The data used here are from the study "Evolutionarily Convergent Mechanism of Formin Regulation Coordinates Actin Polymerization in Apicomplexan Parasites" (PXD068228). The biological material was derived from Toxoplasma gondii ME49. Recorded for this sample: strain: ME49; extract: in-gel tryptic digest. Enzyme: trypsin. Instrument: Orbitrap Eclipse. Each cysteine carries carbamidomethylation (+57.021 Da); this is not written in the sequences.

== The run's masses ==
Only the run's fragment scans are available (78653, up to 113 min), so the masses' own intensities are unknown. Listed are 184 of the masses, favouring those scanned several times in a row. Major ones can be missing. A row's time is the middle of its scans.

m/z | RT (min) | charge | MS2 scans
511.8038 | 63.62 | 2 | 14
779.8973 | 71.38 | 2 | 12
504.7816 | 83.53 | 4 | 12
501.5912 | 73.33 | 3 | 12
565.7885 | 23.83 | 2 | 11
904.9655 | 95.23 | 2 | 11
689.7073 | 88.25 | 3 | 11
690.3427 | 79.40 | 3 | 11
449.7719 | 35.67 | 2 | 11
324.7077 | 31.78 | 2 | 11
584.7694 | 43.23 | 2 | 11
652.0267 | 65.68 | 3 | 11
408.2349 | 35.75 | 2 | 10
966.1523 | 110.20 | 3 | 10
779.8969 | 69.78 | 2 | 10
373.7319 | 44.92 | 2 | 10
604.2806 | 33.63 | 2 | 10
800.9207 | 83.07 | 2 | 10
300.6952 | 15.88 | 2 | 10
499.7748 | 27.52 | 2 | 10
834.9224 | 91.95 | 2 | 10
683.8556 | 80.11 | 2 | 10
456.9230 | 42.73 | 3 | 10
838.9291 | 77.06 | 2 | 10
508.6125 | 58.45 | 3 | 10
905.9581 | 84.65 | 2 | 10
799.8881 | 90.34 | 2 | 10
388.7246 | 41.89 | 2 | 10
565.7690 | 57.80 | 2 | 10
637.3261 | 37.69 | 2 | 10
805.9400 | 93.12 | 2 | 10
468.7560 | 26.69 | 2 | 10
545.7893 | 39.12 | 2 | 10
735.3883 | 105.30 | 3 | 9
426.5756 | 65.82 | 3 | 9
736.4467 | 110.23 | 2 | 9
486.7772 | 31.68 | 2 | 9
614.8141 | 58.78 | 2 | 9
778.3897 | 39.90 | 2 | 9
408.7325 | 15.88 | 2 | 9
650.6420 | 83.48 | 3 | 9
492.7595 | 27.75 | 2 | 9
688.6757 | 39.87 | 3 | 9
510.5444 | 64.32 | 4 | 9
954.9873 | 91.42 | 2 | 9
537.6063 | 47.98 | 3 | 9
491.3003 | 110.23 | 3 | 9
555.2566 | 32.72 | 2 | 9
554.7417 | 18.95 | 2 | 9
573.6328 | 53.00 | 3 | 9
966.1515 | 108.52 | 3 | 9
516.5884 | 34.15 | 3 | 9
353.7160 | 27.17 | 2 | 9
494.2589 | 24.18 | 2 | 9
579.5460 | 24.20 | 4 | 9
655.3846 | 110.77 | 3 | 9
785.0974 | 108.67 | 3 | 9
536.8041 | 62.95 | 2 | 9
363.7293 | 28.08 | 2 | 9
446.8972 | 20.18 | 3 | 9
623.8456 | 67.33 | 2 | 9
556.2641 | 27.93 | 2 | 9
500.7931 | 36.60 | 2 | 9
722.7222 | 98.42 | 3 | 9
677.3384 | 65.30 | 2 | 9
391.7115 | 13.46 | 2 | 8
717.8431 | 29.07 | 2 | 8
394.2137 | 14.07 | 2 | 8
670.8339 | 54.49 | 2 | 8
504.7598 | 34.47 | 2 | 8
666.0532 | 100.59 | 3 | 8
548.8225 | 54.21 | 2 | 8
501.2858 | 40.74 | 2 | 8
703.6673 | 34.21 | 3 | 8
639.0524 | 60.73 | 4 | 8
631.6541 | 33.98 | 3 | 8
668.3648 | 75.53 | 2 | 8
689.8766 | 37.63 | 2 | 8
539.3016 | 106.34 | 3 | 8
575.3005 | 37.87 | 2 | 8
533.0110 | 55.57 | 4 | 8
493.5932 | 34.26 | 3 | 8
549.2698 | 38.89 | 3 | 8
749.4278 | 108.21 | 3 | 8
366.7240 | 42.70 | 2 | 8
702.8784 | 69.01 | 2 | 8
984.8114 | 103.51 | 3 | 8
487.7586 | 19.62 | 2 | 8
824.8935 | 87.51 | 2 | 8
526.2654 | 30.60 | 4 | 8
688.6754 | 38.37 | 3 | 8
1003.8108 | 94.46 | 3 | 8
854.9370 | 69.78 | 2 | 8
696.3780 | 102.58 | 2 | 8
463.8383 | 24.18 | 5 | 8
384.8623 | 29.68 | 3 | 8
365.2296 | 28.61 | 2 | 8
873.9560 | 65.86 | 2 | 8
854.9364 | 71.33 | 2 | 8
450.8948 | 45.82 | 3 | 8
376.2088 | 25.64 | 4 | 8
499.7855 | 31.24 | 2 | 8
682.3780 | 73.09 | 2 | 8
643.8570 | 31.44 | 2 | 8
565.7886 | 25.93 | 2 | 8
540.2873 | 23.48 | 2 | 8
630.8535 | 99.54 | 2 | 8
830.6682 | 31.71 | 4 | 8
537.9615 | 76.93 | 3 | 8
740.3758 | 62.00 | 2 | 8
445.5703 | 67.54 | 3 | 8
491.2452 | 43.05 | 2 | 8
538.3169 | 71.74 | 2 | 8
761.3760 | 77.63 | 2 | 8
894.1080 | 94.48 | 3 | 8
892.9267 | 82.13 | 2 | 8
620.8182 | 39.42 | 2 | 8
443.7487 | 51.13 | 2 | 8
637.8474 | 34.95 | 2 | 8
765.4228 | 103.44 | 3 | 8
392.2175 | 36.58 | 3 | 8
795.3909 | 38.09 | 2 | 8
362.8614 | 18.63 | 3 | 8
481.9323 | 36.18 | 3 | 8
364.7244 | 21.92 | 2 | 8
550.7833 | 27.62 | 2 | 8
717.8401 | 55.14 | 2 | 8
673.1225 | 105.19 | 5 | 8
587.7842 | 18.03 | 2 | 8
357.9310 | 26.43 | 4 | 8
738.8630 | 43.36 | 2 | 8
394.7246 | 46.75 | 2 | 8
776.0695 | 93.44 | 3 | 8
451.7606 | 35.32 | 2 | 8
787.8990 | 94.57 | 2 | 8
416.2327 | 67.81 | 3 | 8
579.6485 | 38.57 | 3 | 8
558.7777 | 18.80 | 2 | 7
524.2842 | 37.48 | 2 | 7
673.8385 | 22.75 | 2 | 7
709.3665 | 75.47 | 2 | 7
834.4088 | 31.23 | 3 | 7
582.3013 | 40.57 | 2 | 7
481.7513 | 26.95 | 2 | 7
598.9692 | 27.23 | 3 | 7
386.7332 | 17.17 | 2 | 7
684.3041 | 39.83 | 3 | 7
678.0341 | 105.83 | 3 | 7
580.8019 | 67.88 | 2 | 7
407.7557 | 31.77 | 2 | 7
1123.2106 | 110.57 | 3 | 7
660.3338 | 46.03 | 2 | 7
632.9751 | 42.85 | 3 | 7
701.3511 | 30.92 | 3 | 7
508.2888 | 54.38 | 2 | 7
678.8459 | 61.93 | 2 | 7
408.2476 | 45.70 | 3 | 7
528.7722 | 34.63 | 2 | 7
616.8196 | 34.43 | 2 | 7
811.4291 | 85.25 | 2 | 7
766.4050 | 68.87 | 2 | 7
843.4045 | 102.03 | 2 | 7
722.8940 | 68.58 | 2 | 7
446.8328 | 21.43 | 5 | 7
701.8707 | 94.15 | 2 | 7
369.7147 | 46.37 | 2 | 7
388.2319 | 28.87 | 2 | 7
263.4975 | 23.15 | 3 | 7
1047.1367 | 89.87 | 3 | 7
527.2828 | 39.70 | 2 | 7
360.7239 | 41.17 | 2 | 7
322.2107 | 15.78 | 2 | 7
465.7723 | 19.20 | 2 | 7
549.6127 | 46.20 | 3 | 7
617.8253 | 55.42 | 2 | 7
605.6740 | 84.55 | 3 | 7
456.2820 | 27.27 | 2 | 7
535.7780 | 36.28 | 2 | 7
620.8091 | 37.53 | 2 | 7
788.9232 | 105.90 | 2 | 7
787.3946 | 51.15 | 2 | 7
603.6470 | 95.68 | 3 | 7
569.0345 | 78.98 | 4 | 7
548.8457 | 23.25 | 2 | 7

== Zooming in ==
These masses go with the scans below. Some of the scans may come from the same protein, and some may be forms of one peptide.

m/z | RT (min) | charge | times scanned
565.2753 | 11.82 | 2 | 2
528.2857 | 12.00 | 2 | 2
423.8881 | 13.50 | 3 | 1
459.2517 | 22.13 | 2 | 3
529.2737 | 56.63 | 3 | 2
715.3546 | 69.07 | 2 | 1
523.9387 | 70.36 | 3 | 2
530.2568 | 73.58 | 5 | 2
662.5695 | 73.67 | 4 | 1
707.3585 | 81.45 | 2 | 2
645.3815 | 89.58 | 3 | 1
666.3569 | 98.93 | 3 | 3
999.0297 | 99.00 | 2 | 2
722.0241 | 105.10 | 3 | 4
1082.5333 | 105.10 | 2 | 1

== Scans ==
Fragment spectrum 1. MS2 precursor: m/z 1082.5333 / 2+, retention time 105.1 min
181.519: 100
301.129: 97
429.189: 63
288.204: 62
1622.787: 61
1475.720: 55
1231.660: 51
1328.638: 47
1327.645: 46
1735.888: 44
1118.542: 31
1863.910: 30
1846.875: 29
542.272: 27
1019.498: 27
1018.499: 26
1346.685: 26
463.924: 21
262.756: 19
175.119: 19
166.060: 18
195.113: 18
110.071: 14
Candidate: YHQLFEDLVETLGTDDLR (almost certain, 99%)
From: Arginine decarboxylase (TGME49_280700, A0A125YK43)
Explained peaks:
175.119,y1
288.204,y2
1019.498,y9
1231.660,y11
1346.685,y12
1475.720,y13
1622.787,y14
1735.888,y15
1863.910,y16
301.129,b2
429.189,b3
542.272,b4
1846.875,y16-NH3
110.071,H immonium

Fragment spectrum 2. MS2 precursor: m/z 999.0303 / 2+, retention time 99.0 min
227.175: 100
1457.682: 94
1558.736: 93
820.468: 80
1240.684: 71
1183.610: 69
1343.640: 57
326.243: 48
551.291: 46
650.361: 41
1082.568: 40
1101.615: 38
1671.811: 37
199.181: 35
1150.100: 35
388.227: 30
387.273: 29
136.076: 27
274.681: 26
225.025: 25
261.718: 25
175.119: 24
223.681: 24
Candidate: LLVLTNCTFDGIVYNVR (almost certain, 99%)
From: Arginine decarboxylase (TGME49_280700, A0A125YK43)
Explained peaks:
175.119,y1
388.227,y3
551.291,y4
650.361,y5
820.468,y7
1082.568,y9
1183.610,y10
1343.640,y11
1457.682,y12
1558.736,y13
1671.811,y14
227.175,b2
326.243,b3
199.181,a2
136.076,Y immonium

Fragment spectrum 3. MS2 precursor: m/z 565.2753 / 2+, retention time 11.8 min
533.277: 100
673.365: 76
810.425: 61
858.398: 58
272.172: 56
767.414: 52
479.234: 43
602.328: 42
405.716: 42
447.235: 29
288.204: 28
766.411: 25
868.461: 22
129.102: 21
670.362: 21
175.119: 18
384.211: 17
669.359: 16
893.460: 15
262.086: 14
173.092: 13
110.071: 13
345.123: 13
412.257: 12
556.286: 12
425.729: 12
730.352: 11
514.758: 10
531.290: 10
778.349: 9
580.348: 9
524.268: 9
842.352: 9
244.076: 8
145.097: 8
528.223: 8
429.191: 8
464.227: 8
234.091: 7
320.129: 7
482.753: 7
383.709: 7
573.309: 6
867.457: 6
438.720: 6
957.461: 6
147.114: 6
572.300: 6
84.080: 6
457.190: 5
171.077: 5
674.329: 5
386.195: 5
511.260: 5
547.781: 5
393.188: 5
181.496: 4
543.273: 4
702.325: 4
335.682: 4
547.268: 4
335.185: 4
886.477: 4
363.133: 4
Candidate: TAM[Oxidation]HAANEIR (almost certain, 99%)
From: Arginine decarboxylase (TGME49_280700, A0A125YK43)
Explained peaks:
175.119,y1
288.204,y2
531.290,y4
602.328,y5
673.365,y6
810.425,y7
405.716,y7²⁺
957.461,y8
479.234,y8²⁺
514.758,y9²⁺
173.092,b2
320.129,b3
457.190,b4
528.223,b5
842.352,b8
893.460,y8-CH4SO
447.235,y8-CH4SO²⁺
482.753,y9-CH4SO²⁺
393.188,b4-CH4SO
464.227,b5-CH4SO
778.349,b8-CH4SO
145.097,a2
429.191,a4
533.277,prec-CH4SO²⁺
110.071,H immonium

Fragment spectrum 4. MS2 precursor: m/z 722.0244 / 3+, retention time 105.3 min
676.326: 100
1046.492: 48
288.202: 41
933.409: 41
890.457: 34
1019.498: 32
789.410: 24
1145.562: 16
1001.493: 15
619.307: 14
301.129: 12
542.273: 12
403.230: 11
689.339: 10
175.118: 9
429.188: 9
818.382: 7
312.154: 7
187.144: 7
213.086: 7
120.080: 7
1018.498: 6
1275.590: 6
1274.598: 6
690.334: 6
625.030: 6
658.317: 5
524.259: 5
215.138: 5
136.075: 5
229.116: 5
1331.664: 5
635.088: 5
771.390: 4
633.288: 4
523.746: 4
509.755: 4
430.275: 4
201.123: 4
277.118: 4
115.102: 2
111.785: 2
The same neutral mass as scan 1, in a different charge state and at about the same time. Recurring here: that scan's b2, b3, b4, y1, y2 and y9.
Candidate: YHQLFEDLVETLGTDDLR (almost certain, 99%)
From: Arginine decarboxylase (TGME49_280700, A0A125YK43)
Explained peaks:
175.118,y1
288.202,y2
403.230,y3
619.307,y5
676.326,y6
789.410,y7
890.457,y8
1019.498,y9
301.129,b2
429.188,b3
542.273,b4
689.339,b5
818.382,b6
933.409,b7
1046.492,b8
523.746,b8²⁺
1145.562,b9
1274.598,b10
658.317,y6-H2O
1001.493,y9-H2O
524.259,b4-H2O
1018.498,a8
187.144,int. TL-CO
201.123,int. DL-CO
215.138,int. TL
229.116,int. DL
277.118,int. FE
120.080,F immonium
136.075,Y immonium
1275.590,b10 13C

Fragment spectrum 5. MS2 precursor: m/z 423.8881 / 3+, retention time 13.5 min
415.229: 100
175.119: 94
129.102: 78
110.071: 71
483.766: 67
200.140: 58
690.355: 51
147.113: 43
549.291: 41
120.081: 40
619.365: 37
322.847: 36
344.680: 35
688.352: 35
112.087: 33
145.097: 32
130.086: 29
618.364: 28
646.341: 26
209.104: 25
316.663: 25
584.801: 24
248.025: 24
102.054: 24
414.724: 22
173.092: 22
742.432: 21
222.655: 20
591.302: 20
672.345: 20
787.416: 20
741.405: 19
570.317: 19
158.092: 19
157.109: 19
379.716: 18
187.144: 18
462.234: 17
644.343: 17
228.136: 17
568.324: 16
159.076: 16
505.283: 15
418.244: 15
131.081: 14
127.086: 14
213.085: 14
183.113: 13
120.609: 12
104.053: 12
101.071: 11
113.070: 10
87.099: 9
Compared with scan 3, this peptide measures about 140.11 Da heavier. Shared peaks include that scan's b2 and y1. Moved by the same mass, divided by the ion's charge: that scan's y8²⁺ to 549.291 (y9²⁺ here), y9²⁺ to 584.801 (y10²⁺ here).
Candidate: TAMHAANEIRR (almost certain, 99%)
From: Arginine decarboxylase (TGME49_280700, A0A125YK43)
Explained peaks:
175.119,y1
222.655,y3²⁺
379.716,y6²⁺
415.229,y7²⁺
483.766,y8²⁺
322.847,y8³⁺
549.291,y9²⁺
584.801,y10²⁺
173.092,b2
157.109,y1-H2O
158.092,y1-NH3
741.405,y6-NH3
145.097,a2
102.054,E immonium
104.053,M immonium
110.071,H immonium
112.087,R-NH3 immonium

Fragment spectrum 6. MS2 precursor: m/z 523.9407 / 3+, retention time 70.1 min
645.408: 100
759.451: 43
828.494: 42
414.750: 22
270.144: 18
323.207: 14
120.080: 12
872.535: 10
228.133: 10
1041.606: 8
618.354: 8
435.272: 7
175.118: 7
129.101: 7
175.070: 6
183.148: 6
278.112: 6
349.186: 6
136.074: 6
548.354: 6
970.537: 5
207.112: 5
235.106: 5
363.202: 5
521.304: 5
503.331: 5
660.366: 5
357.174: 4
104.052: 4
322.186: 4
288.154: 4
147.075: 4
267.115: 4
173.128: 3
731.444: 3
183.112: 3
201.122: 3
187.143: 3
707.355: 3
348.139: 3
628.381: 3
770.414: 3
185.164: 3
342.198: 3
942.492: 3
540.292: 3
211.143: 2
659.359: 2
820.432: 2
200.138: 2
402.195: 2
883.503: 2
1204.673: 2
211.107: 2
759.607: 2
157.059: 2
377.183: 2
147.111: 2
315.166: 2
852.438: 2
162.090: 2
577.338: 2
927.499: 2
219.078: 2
Candidate: FSMYGGVPLDSIKR (almost certain, 99%)
From: Arginine decarboxylase (TGME49_280700, A0A125YK43)
Explained peaks:
175.118,y1
503.331,y4
618.354,y5
731.444,y6
828.494,y7
414.750,y7²⁺
1041.606,y10
521.304,y10²⁺
1204.673,y11
235.106,b2
200.138,y3-NH3²⁺
659.359,y12-H2O²⁺
348.139,b3-H2O
207.112,a2
278.112,int. YGG
377.183,int. YGGV
104.052,M immonium
120.080,F immonium
136.074,Y immonium

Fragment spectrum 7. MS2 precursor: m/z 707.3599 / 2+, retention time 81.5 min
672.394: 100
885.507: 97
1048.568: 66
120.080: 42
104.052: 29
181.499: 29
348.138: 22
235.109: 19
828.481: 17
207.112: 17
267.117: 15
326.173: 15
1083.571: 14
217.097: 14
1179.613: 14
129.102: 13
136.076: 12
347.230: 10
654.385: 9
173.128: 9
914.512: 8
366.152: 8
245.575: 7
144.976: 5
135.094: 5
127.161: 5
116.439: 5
Against scan 6, this peptide measures about 156.10 Da lighter. The peaks in common include scan 6's b2. Moved by the same mass: scan 6's y4 to 347.230 (y3 here), y7 to 672.394 (y6 here), y10 to 885.507 (y9 here), y11 to 1048.568 (y10 here).
Candidate: FSMYGGVPLDSIK (almost certain, 99%)
From: Arginine decarboxylase (TGME49_280700, A0A125YK43)
Explained peaks:
347.230,y3
672.394,y6
828.481,y8
885.507,y9
1048.568,y10
1179.613,y11
235.109,b2
366.152,b3
129.102,y1-H2O
654.385,y6-H2O
217.097,b2-H2O
348.138,b3-H2O
207.112,a2
326.173,int. PLD
104.052,M immonium
120.080,F immonium
136.076,Y immonium

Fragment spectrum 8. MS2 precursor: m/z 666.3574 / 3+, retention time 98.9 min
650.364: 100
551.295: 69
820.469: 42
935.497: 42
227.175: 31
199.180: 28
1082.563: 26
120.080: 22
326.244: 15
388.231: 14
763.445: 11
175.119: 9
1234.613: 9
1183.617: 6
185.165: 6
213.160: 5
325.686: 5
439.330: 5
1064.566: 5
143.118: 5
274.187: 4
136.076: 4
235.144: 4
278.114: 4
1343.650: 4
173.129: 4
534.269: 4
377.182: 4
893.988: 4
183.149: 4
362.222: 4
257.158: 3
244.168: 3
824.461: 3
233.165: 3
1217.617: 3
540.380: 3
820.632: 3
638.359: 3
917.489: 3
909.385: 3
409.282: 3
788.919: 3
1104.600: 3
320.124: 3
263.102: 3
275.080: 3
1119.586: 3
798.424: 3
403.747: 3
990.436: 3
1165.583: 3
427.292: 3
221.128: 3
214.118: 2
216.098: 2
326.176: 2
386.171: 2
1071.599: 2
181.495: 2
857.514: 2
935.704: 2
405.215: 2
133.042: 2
Same neutral mass as scan 2, at another charge and at about the same time. The peaks in common include scan 2's y1, y3, y4, y5, y7, y9, y10 and y11.
Candidate: LLVLTNCTFDGIVYNVR (almost certain, 99%)
From: Arginine decarboxylase (TGME49_280700, A0A125YK43)
Explained peaks:
175.119,y1
274.187,y2
388.231,y3
551.295,y4
650.364,y5
325.686,y5²⁺
763.445,y6
820.469,y7
935.497,y8
1082.563,y9
1183.617,y10
1343.650,y11
227.175,b2
326.244,b3
439.330,b4
540.380,b5
1234.613,b11
257.158,y2-NH3
534.269,y4-NH3
917.489,y8-H2O
1064.566,y9-H2O
199.180,a2
185.165,int. LV-CO
213.160,int. LV
214.118,int. NV
216.098,int. TN
263.102,int. FD
275.080,int. NC
278.114,int. YN
320.124,int. FDG
377.182,int. VYN
427.292,int. LVLT
120.080,F immonium
133.042,C(cam) immonium
136.076,Y immonium

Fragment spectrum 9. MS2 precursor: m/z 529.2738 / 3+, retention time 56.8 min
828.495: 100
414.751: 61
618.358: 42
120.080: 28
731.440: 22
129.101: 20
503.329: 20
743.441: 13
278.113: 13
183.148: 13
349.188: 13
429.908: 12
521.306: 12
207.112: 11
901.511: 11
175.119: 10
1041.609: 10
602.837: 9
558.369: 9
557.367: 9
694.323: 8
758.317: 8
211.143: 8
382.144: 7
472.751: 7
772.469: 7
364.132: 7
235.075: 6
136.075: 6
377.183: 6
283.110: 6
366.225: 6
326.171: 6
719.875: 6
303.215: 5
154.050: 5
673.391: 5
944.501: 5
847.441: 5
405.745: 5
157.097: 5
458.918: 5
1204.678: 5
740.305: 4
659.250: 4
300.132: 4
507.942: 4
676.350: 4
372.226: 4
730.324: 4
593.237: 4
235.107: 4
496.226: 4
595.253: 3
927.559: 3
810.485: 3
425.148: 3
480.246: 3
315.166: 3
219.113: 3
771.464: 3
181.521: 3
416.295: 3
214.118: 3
Against scan 6, the neutral mass is about 16.00 Da heavier. Shared peaks include scan 6's y4, y5, y6, y7, y7²⁺, y10, y10²⁺ and y11.
Candidate: FSM[Oxidation]YGGVPLDSIKR (almost certain, 99%)
From: Arginine decarboxylase (TGME49_280700, A0A125YK43)
Explained peaks:
175.119,y1
303.215,y2
416.295,y3
503.329,y4
618.358,y5
731.440,y6
366.225,y6²⁺
828.495,y7
414.751,y7²⁺
927.559,y8
1041.609,y10
521.306,y10²⁺
1204.678,y11
602.837,y11²⁺
676.350,y12²⁺
719.875,y13²⁺
235.107,b2
382.144,b3
659.250,b6
758.317,b7
810.485,y7-H2O
405.745,y7-H2O²⁺
364.132,b3-H2O
595.253,b6-CH4SO
694.323,b7-CH4SO
740.305,b7-H2O
207.112,a2
730.324,a7
507.942,prec-CH4SO³⁺
129.101,int. GV-CO
157.097,int. GV
183.148,int. PL-CO
211.143,int. PL
214.118,int. GGV
235.075,int. SM[Oxidation]
278.113,int. YGG
326.171,int. PLD
377.183,int. YGGV
425.148,int. M[Oxidation]YGG
120.080,F immonium
136.075,Y immonium

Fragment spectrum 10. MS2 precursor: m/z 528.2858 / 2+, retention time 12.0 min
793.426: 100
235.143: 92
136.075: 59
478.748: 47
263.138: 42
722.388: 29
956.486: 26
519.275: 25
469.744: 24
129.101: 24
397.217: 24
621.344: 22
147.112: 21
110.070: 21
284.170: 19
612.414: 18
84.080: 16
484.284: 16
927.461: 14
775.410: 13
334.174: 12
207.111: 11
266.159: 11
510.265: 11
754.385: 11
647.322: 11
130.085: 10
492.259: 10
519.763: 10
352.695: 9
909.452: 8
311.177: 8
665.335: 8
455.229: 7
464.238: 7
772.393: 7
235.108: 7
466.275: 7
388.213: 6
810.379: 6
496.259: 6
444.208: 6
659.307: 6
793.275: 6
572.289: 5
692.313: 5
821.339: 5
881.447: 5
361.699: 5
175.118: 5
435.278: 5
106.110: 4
Candidate: VYATHSIHK (almost certain, 99%)
From: Arginine decarboxylase (TGME49_280700, A0A125YK43)
Explained peaks:
147.112,y1
284.170,y2
484.284,y4
621.344,y5
311.177,y5²⁺
722.388,y6
361.699,y6²⁺
793.426,y7
397.217,y7²⁺
956.486,y8
478.748,y8²⁺
263.138,b2
334.174,b3
659.307,b6
772.393,b7
909.452,b8
455.229,b8²⁺
129.101,y1-H2O
130.085,y1-NH3
266.159,y2-H2O
466.275,y4-H2O
352.695,y6-H2O²⁺
775.410,y7-H2O
388.213,y7-H2O²⁺
469.744,y8-H2O²⁺
754.385,b7-H2O
235.143,a2
519.275,prec-H2O²⁺
519.763,prec-NH3²⁺
207.111,int. YA-CO
235.108,int. YA
84.080,K-NH3 immonium
110.070,H immonium
136.075,Y immonium

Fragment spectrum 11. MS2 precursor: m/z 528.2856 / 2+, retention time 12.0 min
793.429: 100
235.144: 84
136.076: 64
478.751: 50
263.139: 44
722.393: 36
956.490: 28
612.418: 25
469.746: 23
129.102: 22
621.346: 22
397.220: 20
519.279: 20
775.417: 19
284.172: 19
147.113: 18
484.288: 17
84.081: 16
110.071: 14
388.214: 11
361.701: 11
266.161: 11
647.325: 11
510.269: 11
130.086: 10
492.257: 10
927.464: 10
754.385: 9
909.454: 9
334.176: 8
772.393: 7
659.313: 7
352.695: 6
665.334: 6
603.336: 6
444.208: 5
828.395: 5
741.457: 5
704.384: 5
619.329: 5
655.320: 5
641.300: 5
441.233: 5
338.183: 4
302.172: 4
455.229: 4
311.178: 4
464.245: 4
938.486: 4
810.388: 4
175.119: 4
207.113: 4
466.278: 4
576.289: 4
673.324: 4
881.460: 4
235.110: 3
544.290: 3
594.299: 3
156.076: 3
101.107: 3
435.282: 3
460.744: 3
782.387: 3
Same precursor as scan 10 and at about the same time. Shared peaks include scan 10's y5, y5²⁺, y6, y6²⁺, y7, y7²⁺, y8 and y8²⁺.
Candidate: VYATHSIHK (almost certain, 99%)
From: Arginine decarboxylase (TGME49_280700, A0A125YK43)
Explained peaks:
147.113,y1
284.172,y2
484.288,y4
621.346,y5
311.178,y5²⁺
722.393,y6
361.701,y6²⁺
793.429,y7
397.220,y7²⁺
956.490,y8
478.751,y8²⁺
263.139,b2
334.176,b3
659.313,b6
772.393,b7
909.454,b8
455.229,b8²⁺
129.102,y1-H2O
130.086,y1-NH3
266.161,y2-H2O
466.278,y4-H2O
603.336,y5-H2O
302.172,y5-H2O²⁺
704.384,y6-H2O
352.695,y6-H2O²⁺
775.417,y7-H2O
388.214,y7-H2O²⁺
938.486,y8-H2O
469.746,y8-H2O²⁺
641.300,b6-H2O
754.385,b7-H2O
235.144,a2
881.460,a8
519.279,prec-H2O²⁺
338.183,int. HSI
84.081,K-NH3 immonium
101.107,K immonium
110.071,H immonium
136.076,Y immonium

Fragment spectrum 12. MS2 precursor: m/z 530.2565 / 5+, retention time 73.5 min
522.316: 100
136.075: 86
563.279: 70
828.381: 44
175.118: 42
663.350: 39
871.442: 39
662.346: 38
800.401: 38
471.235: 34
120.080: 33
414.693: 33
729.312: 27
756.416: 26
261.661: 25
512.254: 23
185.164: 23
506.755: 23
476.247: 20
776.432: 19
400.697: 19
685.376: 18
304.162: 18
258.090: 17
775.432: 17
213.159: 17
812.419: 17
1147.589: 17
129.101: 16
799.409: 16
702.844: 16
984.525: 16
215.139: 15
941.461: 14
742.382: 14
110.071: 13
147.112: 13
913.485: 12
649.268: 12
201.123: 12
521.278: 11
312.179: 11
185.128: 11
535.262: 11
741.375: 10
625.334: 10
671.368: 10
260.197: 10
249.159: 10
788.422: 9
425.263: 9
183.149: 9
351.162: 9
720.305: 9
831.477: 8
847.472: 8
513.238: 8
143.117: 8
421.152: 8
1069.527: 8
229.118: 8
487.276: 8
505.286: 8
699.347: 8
Candidate: SHHYGFVLAGSSPCYLDAYPLHR (almost certain, 99%)
From: Arginine decarboxylase (TGME49_280700, A0A125YK43)
Explained peaks:
175.118,y1
312.179,y2
425.263,y3
522.316,y4
261.661,y4²⁺
685.376,y5
756.416,y6
871.442,y7
984.525,y8
1147.589,y9
702.844,y11²⁺
729.312,b6
828.381,b7
414.693,b7²⁺
941.461,b8
471.235,b8²⁺
506.755,b9²⁺
1069.527,b10
535.262,b10²⁺
505.286,y4-NH3
185.128,int. LA
185.164,int. VL-CO
201.123,int. LD-CO
213.159,int. VL
229.118,int. LD
258.090,int. PC
421.152,int. PCY
649.268,int. PCYLD
720.305,int. PCYLDA
110.071,H immonium
120.080,F immonium
136.075,Y immonium

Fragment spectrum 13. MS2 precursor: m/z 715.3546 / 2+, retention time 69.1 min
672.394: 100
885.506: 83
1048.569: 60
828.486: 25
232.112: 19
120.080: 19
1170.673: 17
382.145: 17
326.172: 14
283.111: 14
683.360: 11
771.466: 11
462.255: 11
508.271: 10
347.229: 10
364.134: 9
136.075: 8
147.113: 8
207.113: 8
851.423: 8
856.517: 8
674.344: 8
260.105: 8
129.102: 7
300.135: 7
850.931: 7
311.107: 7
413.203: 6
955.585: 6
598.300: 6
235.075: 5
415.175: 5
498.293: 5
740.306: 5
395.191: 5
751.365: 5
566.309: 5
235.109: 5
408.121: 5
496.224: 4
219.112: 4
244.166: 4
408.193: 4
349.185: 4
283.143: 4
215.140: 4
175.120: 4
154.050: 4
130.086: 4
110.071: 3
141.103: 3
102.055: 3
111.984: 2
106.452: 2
Compared with scan 7, this peptide measures about 15.99 Da heavier. Shared peaks include scan 7's b2, y3, y6, y8, y9 and y10. Moved by the same mass: scan 7's b3 to 382.145.
Candidate: FSM[Oxidation]YGGVPLDSIK (almost certain, 99%)
From: Arginine decarboxylase (TGME49_280700, A0A125YK43)
Explained peaks:
147.113,y1
347.229,y3
462.255,y4
672.394,y6
771.466,y7
828.486,y8
885.506,y9
1048.569,y10
598.300,y11²⁺
235.109,b2
382.145,b3
129.102,y1-H2O
130.086,y1-NH3
566.309,y11-CH4SO²⁺
364.134,b3-H2O
740.306,b7-H2O
207.113,a2
683.360,prec-CH4SO²⁺
235.075,int. SM[Oxidation]
283.111,int. M[Oxidation]Y-CO
311.107,int. M[Oxidation]Y
326.172,int. PLD
413.203,int. PLDS
120.080,F immonium
136.075,Y immonium

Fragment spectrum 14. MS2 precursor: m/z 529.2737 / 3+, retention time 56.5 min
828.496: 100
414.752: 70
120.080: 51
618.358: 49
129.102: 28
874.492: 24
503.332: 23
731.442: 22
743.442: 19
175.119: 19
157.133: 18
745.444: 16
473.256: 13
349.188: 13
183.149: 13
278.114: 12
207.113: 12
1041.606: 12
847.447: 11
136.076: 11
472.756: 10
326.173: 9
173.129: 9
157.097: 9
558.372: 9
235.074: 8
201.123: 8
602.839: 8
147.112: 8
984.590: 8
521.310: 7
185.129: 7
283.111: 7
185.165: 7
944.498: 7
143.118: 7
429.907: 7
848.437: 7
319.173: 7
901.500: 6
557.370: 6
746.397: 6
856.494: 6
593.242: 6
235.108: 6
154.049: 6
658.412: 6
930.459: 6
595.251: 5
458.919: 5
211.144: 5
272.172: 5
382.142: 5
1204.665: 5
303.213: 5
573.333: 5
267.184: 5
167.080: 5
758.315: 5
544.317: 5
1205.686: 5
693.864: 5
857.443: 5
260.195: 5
The same precursor as scan 9 and at about the same time. The peaks in common include scan 9's y5, y6, y7, y7²⁺, y10, y10²⁺, y11 and y11²⁺.
Candidate: FSM[Oxidation]YGGVPLDSIKR (almost certain, 99%)
From: Arginine decarboxylase (TGME49_280700, A0A125YK43)
Explained peaks:
175.119,y1
303.213,y2
503.332,y4
618.358,y5
731.442,y6
828.496,y7
414.752,y7²⁺
984.590,y9
1041.606,y10
521.310,y10²⁺
1204.665,y11
602.839,y11²⁺
235.108,b2
382.142,b3
758.315,b7
595.251,b6-CH4SO
207.113,a2
129.102,int. GV-CO
157.097,int. GV
173.129,int. SI-CO
183.149,int. PL-CO
201.123,int. SI
211.144,int. PL
235.074,int. SM[Oxidation]
278.114,int. YGG
326.173,int. PLD
120.080,F immonium
136.076,Y immonium

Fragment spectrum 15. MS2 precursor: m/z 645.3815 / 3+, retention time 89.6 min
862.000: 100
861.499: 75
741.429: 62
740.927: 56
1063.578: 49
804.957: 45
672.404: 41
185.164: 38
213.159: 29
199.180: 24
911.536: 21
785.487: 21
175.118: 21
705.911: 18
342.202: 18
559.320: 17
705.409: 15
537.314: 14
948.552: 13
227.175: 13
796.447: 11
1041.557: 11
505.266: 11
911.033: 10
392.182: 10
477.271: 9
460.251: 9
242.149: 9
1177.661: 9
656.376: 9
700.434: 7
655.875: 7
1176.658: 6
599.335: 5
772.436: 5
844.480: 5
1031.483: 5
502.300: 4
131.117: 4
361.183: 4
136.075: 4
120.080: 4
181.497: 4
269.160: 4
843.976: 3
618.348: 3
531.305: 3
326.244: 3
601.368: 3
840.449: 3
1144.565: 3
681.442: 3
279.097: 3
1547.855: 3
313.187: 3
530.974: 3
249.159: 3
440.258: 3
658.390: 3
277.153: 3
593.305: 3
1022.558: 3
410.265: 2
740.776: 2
Candidate: IVLQAVLRPEDVVLVDR (almost certain, 99%)
From: Arginine decarboxylase (TGME49_280700, A0A125YK43)
Explained peaks:
175.118,y1
502.300,y4
601.368,y5
700.434,y6
1041.557,y9
599.335,y10²⁺
655.875,y11²⁺
705.409,y12²⁺
740.927,y13²⁺
804.957,y14²⁺
861.499,y15²⁺
911.033,y16²⁺
213.159,b2
326.244,b3
796.447,y14-NH3²⁺
658.390,b12-H2O²⁺
185.164,a2
313.187,int. LQA
656.376,y11²⁺ 13C
705.911,y12²⁺ 13C
741.429,y13²⁺ 13C
862.000,y15²⁺ 13C
911.536,y16²⁺ 13C

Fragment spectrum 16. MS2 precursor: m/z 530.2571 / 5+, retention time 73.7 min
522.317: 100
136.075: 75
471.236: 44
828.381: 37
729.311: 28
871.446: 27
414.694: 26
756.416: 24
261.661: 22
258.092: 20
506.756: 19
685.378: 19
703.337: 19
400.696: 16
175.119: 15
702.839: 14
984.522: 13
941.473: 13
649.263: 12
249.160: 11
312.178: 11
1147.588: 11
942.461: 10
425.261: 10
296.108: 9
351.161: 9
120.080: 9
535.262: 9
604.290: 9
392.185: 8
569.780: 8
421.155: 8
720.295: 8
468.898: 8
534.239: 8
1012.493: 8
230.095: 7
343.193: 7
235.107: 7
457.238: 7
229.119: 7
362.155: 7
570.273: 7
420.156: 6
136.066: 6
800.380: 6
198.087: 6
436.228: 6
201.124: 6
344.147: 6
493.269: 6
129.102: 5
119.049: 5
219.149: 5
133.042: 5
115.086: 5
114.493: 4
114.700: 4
The same precursor as scan 12 and at about the same time. Shared peaks include scan 12's y4, y4²⁺, y5, y6, y7, y8, y9 and y11²⁺.
Candidate: SHHYGFVLAGSSPCYLDAYPLHR (almost certain, 99%)
From: Arginine decarboxylase (TGME49_280700, A0A125YK43)
Explained peaks:
175.119,y1
312.178,y2
425.261,y3
522.317,y4
261.661,y4²⁺
685.378,y5
343.193,y5²⁺
756.416,y6
871.446,y7
436.228,y7²⁺
984.522,y8
1147.588,y9
702.839,y11²⁺
468.898,y11³⁺
362.155,b3
729.311,b6
828.381,b7
414.694,b7²⁺
941.473,b8
471.236,b8²⁺
1012.493,b9
506.756,b9²⁺
535.262,b10²⁺
344.147,b3-H2O
569.780,b11-H2O²⁺
800.380,a7
201.124,int. LD-CO
229.119,int. LD
230.095,int. PC-CO
235.107,int. AY
258.092,int. PC
392.185,int. YLD
421.155,int. PCY
534.239,int. PCYL
649.263,int. PCYLD
120.080,F immonium
133.042,C(cam) immonium
136.075,Y immonium
703.337,y11²⁺ 13C

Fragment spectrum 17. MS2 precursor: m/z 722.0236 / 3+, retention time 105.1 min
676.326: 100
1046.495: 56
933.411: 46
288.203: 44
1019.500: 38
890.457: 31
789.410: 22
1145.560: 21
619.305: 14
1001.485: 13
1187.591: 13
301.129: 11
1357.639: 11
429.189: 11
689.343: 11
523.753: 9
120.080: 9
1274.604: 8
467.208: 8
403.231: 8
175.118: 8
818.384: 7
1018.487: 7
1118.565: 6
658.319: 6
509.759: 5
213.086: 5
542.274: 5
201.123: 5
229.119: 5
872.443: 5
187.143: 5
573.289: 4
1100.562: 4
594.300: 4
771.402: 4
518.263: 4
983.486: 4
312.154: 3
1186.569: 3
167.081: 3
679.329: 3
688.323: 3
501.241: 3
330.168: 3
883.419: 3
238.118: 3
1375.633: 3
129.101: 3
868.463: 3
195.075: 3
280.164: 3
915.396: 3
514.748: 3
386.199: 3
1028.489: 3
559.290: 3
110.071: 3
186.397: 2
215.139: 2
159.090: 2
The same precursor as scan 4 and at about the same time. The peaks in common include scan 4's y1, y2, y3, y5, y6, y7, y8 and y9.
Candidate: YHQLFEDLVETLGTDDLR (almost certain, 99%)
From: Arginine decarboxylase (TGME49_280700, A0A125YK43)
Explained peaks:
175.118,y1
288.203,y2
403.231,y3
518.263,y4
619.305,y5
676.326,y6
789.410,y7
890.457,y8
1019.500,y9
1118.565,y10
301.129,b2
429.189,b3
542.274,b4
689.343,b5
818.384,b6
933.411,b7
467.208,b7²⁺
1046.495,b8
523.753,b8²⁺
1145.560,b9
573.289,b9²⁺
1274.604,b10
688.323,b11²⁺
386.199,y3-NH3
658.319,y6-H2O
771.402,y7-H2O
872.443,y8-H2O
1001.485,y9-H2O
1100.562,y10-H2O
915.396,b7-H2O
1028.489,b8-H2O
514.748,b8-H2O²⁺
1357.639,b11-H2O
679.329,b11-H2O²⁺
187.143,int. TL-CO
201.123,int. DL-CO
215.139,int. TL
229.119,int. DL
312.154,int. VET-H2O
330.168,int. VET
110.071,H immonium
120.080,F immonium

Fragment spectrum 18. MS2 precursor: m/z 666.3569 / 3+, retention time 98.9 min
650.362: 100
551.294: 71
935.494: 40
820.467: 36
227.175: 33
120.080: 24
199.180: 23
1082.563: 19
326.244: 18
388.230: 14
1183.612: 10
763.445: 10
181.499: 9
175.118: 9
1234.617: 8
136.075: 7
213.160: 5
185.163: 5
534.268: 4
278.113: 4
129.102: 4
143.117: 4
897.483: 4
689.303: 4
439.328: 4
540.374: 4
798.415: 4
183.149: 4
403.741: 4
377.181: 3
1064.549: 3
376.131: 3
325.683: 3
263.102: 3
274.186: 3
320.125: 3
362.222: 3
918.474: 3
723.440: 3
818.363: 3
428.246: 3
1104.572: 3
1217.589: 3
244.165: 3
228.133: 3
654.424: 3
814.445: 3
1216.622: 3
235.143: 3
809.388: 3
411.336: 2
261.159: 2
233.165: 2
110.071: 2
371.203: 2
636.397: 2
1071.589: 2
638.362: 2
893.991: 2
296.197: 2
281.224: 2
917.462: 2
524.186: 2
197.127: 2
Same precursor as scan 8 and at about the same time. Recurring here: that scan's y4, y5, y5²⁺, y6, y7, y8, y9 and y10.
Candidate: LLVLTNCTFDGIVYNVR (almost certain, 99%)
From: Arginine decarboxylase (TGME49_280700, A0A125YK43)
Explained peaks:
175.118,y1
274.186,y2
388.230,y3
551.294,y4
650.362,y5
325.683,y5²⁺
763.445,y6
820.467,y7
935.494,y8
1082.563,y9
1183.612,y10
227.175,b2
326.244,b3
439.328,b4
540.374,b5
654.424,b6
814.445,b7
1234.617,b11
371.203,y3-NH3
534.268,y4-NH3
918.474,y8-NH3
1064.549,y9-H2O
897.483,b8-H2O
1217.589,b11-NH3
199.180,a2
185.163,int. LV-CO
213.160,int. LV
263.102,int. FD
278.113,int. YN
320.125,int. FDG
376.131,int. TNC
377.181,int. VYN
120.080,F immonium
136.075,Y immonium

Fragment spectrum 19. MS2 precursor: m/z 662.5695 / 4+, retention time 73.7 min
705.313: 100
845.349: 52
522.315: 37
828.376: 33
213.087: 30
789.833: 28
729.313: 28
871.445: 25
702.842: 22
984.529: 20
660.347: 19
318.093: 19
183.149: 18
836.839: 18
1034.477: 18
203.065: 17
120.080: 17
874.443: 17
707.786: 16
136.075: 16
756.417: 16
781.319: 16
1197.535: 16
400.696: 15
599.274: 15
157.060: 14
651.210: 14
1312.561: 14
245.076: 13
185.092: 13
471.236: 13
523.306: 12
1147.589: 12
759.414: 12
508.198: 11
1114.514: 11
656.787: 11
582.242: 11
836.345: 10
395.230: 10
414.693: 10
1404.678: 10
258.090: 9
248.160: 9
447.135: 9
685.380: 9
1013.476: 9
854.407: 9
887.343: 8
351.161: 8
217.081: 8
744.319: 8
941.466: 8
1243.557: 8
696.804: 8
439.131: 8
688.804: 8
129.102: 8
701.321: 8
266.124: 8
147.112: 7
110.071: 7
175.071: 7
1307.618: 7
The same neutral mass as scan 16, at another charge and at about the same time. Shared peaks include that scan's b8²⁺, y4, y5, y6, y7, y8, y9 and y11²⁺.
Candidate: SHHYGFVLAGSSPCYLDAYPLHR (almost certain, 99%)
From: Arginine decarboxylase (TGME49_280700, A0A125YK43)
Explained peaks:
522.315,y4
685.380,y5
756.417,y6
871.445,y7
984.529,y8
1147.589,y9
1307.618,y10
1404.678,y11
702.842,y11²⁺
582.242,b5
729.313,b6
828.376,b7
414.693,b7²⁺
941.466,b8
471.236,b8²⁺
701.321,a6
110.071,H immonium
120.080,F immonium
136.075,Y immonium
Further peaks fit a co-eluting peptide: SDDEETDEKHLDFQPLPDYCDVHQFTK (5+, m/z 662.49): y1 147.112, b2 203.065, y2 248.160, b3 318.093, y3 395.230, b4 447.135, y5 660.347, y6 759.414, y7 874.443, y8 1034.477, y9 1197.535, y10 1312.561

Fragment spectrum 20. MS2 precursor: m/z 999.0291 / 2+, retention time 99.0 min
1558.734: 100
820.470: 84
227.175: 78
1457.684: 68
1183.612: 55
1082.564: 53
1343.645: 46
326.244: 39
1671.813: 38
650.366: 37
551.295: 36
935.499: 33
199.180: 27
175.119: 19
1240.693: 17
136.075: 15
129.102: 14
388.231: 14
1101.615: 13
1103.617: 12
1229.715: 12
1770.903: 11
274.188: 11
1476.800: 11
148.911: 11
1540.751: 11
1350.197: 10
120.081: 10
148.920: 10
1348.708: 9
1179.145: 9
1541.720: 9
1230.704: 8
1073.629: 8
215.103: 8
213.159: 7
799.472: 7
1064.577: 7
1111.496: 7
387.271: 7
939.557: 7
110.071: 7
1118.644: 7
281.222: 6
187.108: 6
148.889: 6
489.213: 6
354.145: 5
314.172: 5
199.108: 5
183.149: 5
The same precursor as scan 2 and at about the same time. Shared peaks include scan 2's y5, y7, y9, y10, y11, y12, y13 and y14.
Candidate: LLVLTNCTFDGIVYNVR (almost certain, 99%)
From: Arginine decarboxylase (TGME49_280700, A0A125YK43)
Explained peaks:
175.119,y1
274.188,y2
388.231,y3
551.295,y4
650.366,y5
820.470,y7
935.499,y8
1082.564,y9
1183.612,y10
1343.645,y11
1457.684,y12
1558.734,y13
1671.813,y14
1770.903,y15
227.175,b2
326.244,b3
1541.720,y13-NH3
199.180,a2
213.159,int. LV
489.213,int. LTNC
120.081,F immonium
136.075,Y immonium

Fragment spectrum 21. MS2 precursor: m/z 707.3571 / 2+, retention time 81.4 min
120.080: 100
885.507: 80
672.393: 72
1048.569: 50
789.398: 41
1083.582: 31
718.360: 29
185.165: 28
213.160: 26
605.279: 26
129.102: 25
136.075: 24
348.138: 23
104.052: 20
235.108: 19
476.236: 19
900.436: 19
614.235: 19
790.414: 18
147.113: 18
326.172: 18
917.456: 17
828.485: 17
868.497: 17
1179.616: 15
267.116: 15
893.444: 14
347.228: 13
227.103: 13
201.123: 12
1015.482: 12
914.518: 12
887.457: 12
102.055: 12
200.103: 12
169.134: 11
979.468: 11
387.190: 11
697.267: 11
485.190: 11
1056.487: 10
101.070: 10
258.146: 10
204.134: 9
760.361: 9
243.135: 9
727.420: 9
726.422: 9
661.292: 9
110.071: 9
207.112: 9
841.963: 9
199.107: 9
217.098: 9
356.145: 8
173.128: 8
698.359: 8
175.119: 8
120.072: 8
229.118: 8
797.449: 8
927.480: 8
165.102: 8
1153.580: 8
The same precursor as scan 7 and at about the same time. The peaks in common include that scan's b2, y3, y6, y8, y9, y10 and y11.
Candidate: FSMYGGVPLDSIK (almost certain, 99%)
From: Arginine decarboxylase (TGME49_280700, A0A125YK43)
Explained peaks:
147.113,y1
347.228,y3
672.393,y6
828.485,y8
885.507,y9
1048.569,y10
1179.616,y11
235.108,b2
129.102,y1-H2O
217.098,b2-H2O
348.138,b3-H2O
207.112,a2
698.359,prec-H2O²⁺
173.128,int. SI-CO
201.123,int. SI
229.118,int. LD
326.172,int. PLD
104.052,M immonium
120.080,F immonium
136.075,Y immonium

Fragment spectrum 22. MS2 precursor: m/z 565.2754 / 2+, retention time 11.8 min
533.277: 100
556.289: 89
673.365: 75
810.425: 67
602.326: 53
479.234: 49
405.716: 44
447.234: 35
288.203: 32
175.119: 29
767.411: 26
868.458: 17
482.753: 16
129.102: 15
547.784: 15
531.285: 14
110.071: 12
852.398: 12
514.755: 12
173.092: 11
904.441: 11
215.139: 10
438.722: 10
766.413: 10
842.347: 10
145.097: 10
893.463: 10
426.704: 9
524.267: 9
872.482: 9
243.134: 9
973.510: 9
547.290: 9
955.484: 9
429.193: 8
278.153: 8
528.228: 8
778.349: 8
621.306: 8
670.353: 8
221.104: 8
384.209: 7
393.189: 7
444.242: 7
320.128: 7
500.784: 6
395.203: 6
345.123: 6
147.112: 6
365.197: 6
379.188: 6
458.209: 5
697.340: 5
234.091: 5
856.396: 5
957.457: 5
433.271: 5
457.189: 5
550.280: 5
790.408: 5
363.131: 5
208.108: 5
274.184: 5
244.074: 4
Same precursor as scan 3 and at about the same time. The peaks in common include that scan's y4, y5, y6, y7, y7²⁺, y8, y8²⁺ and y9²⁺.
Candidate: TAM[Oxidation]HAANEIR (almost certain, 99%)
From: Arginine decarboxylase (TGME49_280700, A0A125YK43)
Explained peaks:
175.119,y1
288.203,y2
531.285,y4
602.326,y5
673.365,y6
810.425,y7
405.716,y7²⁺
957.457,y8
479.234,y8²⁺
514.755,y9²⁺
173.092,b2
320.128,b3
457.189,b4
528.228,b5
842.347,b8
893.463,y8-CH4SO
447.234,y8-CH4SO²⁺
482.753,y9-CH4SO²⁺
393.189,b4-CH4SO
778.349,b8-CH4SO
145.097,a2
429.193,a4
533.277,prec-CH4SO²⁺
215.139,int. EI-CO
243.134,int. EI
110.071,H immonium

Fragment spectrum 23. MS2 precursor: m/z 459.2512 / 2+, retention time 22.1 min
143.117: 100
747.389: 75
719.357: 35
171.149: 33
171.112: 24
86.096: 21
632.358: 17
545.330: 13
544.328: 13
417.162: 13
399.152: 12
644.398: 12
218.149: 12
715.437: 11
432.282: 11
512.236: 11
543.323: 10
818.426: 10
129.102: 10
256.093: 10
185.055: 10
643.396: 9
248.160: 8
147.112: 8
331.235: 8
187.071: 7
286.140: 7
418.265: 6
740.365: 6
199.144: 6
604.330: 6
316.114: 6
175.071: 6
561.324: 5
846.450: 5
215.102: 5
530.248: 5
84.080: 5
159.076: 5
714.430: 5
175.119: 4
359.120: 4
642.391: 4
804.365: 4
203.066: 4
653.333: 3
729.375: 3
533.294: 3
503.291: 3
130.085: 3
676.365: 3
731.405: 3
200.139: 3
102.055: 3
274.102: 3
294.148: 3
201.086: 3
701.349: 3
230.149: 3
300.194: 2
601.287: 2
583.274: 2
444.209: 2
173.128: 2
Candidate: AVDAETLAK (almost certain, 99%)
From: Arginine decarboxylase (TGME49_280700, A0A125YK43)
Explained peaks:
147.112,y1
218.149,y2
331.235,y3
432.282,y4
561.324,y5
632.358,y6
747.389,y7
846.450,y8
171.112,b2
286.140,b3
129.102,y1-H2O
130.085,y1-NH3
200.139,y2-H2O
729.375,y7-H2O
143.117,a2
159.076,int. DA-CO
187.071,int. DA
201.086,int. AE
215.102,int. VD
316.114,int. DAE
417.162,int. DAET
84.080,K-NH3 immonium
86.096,L/I immonium
102.055,E immonium
Further peaks fit a co-eluting peptide: DSAVSRPLA (2+, m/z 458.25): b2 203.066, b3 274.102, y3 300.194, y5 543.323, y6 642.391

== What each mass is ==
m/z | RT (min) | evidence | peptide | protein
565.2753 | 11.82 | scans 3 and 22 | TAM[Oxidation]HAANEIR | Arginine decarboxylase (A0A125YK43)
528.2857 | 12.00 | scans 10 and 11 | VYATHSIHK | Arginine decarboxylase (A0A125YK43)
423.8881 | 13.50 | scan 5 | TAMHAANEIRR | Arginine decarboxylase (A0A125YK43)
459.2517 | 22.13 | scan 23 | AVDAETLAK | Arginine decarboxylase (A0A125YK43)
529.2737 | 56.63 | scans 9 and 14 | FSM[Oxidation]YGGVPLDSIKR | Arginine decarboxylase (A0A125YK43)
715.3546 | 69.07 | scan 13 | FSM[Oxidation]YGGVPLDSIK | Arginine decarboxylase (A0A125YK43)
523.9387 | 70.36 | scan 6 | FSMYGGVPLDSIKR | Arginine decarboxylase (A0A125YK43)
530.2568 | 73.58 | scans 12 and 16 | SHHYGFVLAGSSPCYLDAYPLHR | Arginine decarboxylase (A0A125YK43)
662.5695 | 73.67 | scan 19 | SHHYGFVLAGSSPCYLDAYPLHR | Arginine decarboxylase (A0A125YK43)
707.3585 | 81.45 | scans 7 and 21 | FSMYGGVPLDSIK | Arginine decarboxylase (A0A125YK43)
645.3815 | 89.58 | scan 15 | IVLQAVLRPEDVVLVDR | Arginine decarboxylase (A0A125YK43)
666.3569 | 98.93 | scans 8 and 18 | LLVLTNCTFDGIVYNVR | Arginine decarboxylase (A0A125YK43)
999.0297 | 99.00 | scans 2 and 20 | LLVLTNCTFDGIVYNVR | Arginine decarboxylase (A0A125YK43)
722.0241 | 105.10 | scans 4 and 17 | YHQLFEDLVETLGTDDLR | Arginine decarboxylase (A0A125YK43)
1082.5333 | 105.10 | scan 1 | YHQLFEDLVETLGTDDLR | Arginine decarboxylase (A0A125YK43)

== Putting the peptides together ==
- Scans 1, 2, 3, 4, 5, 6, 7, 8, 9, 10, 11, 12, 13, 14, 15, 16, 17, 18, 19, 20, 21, 22 and 23: 10 peptides of Arginine decarboxylase (TGME49_280700, A0A125YK43). These scans cover residues 555-571, 576-612, 628-644, 679-689, 696-722 and 736-744 of its 1225 residues.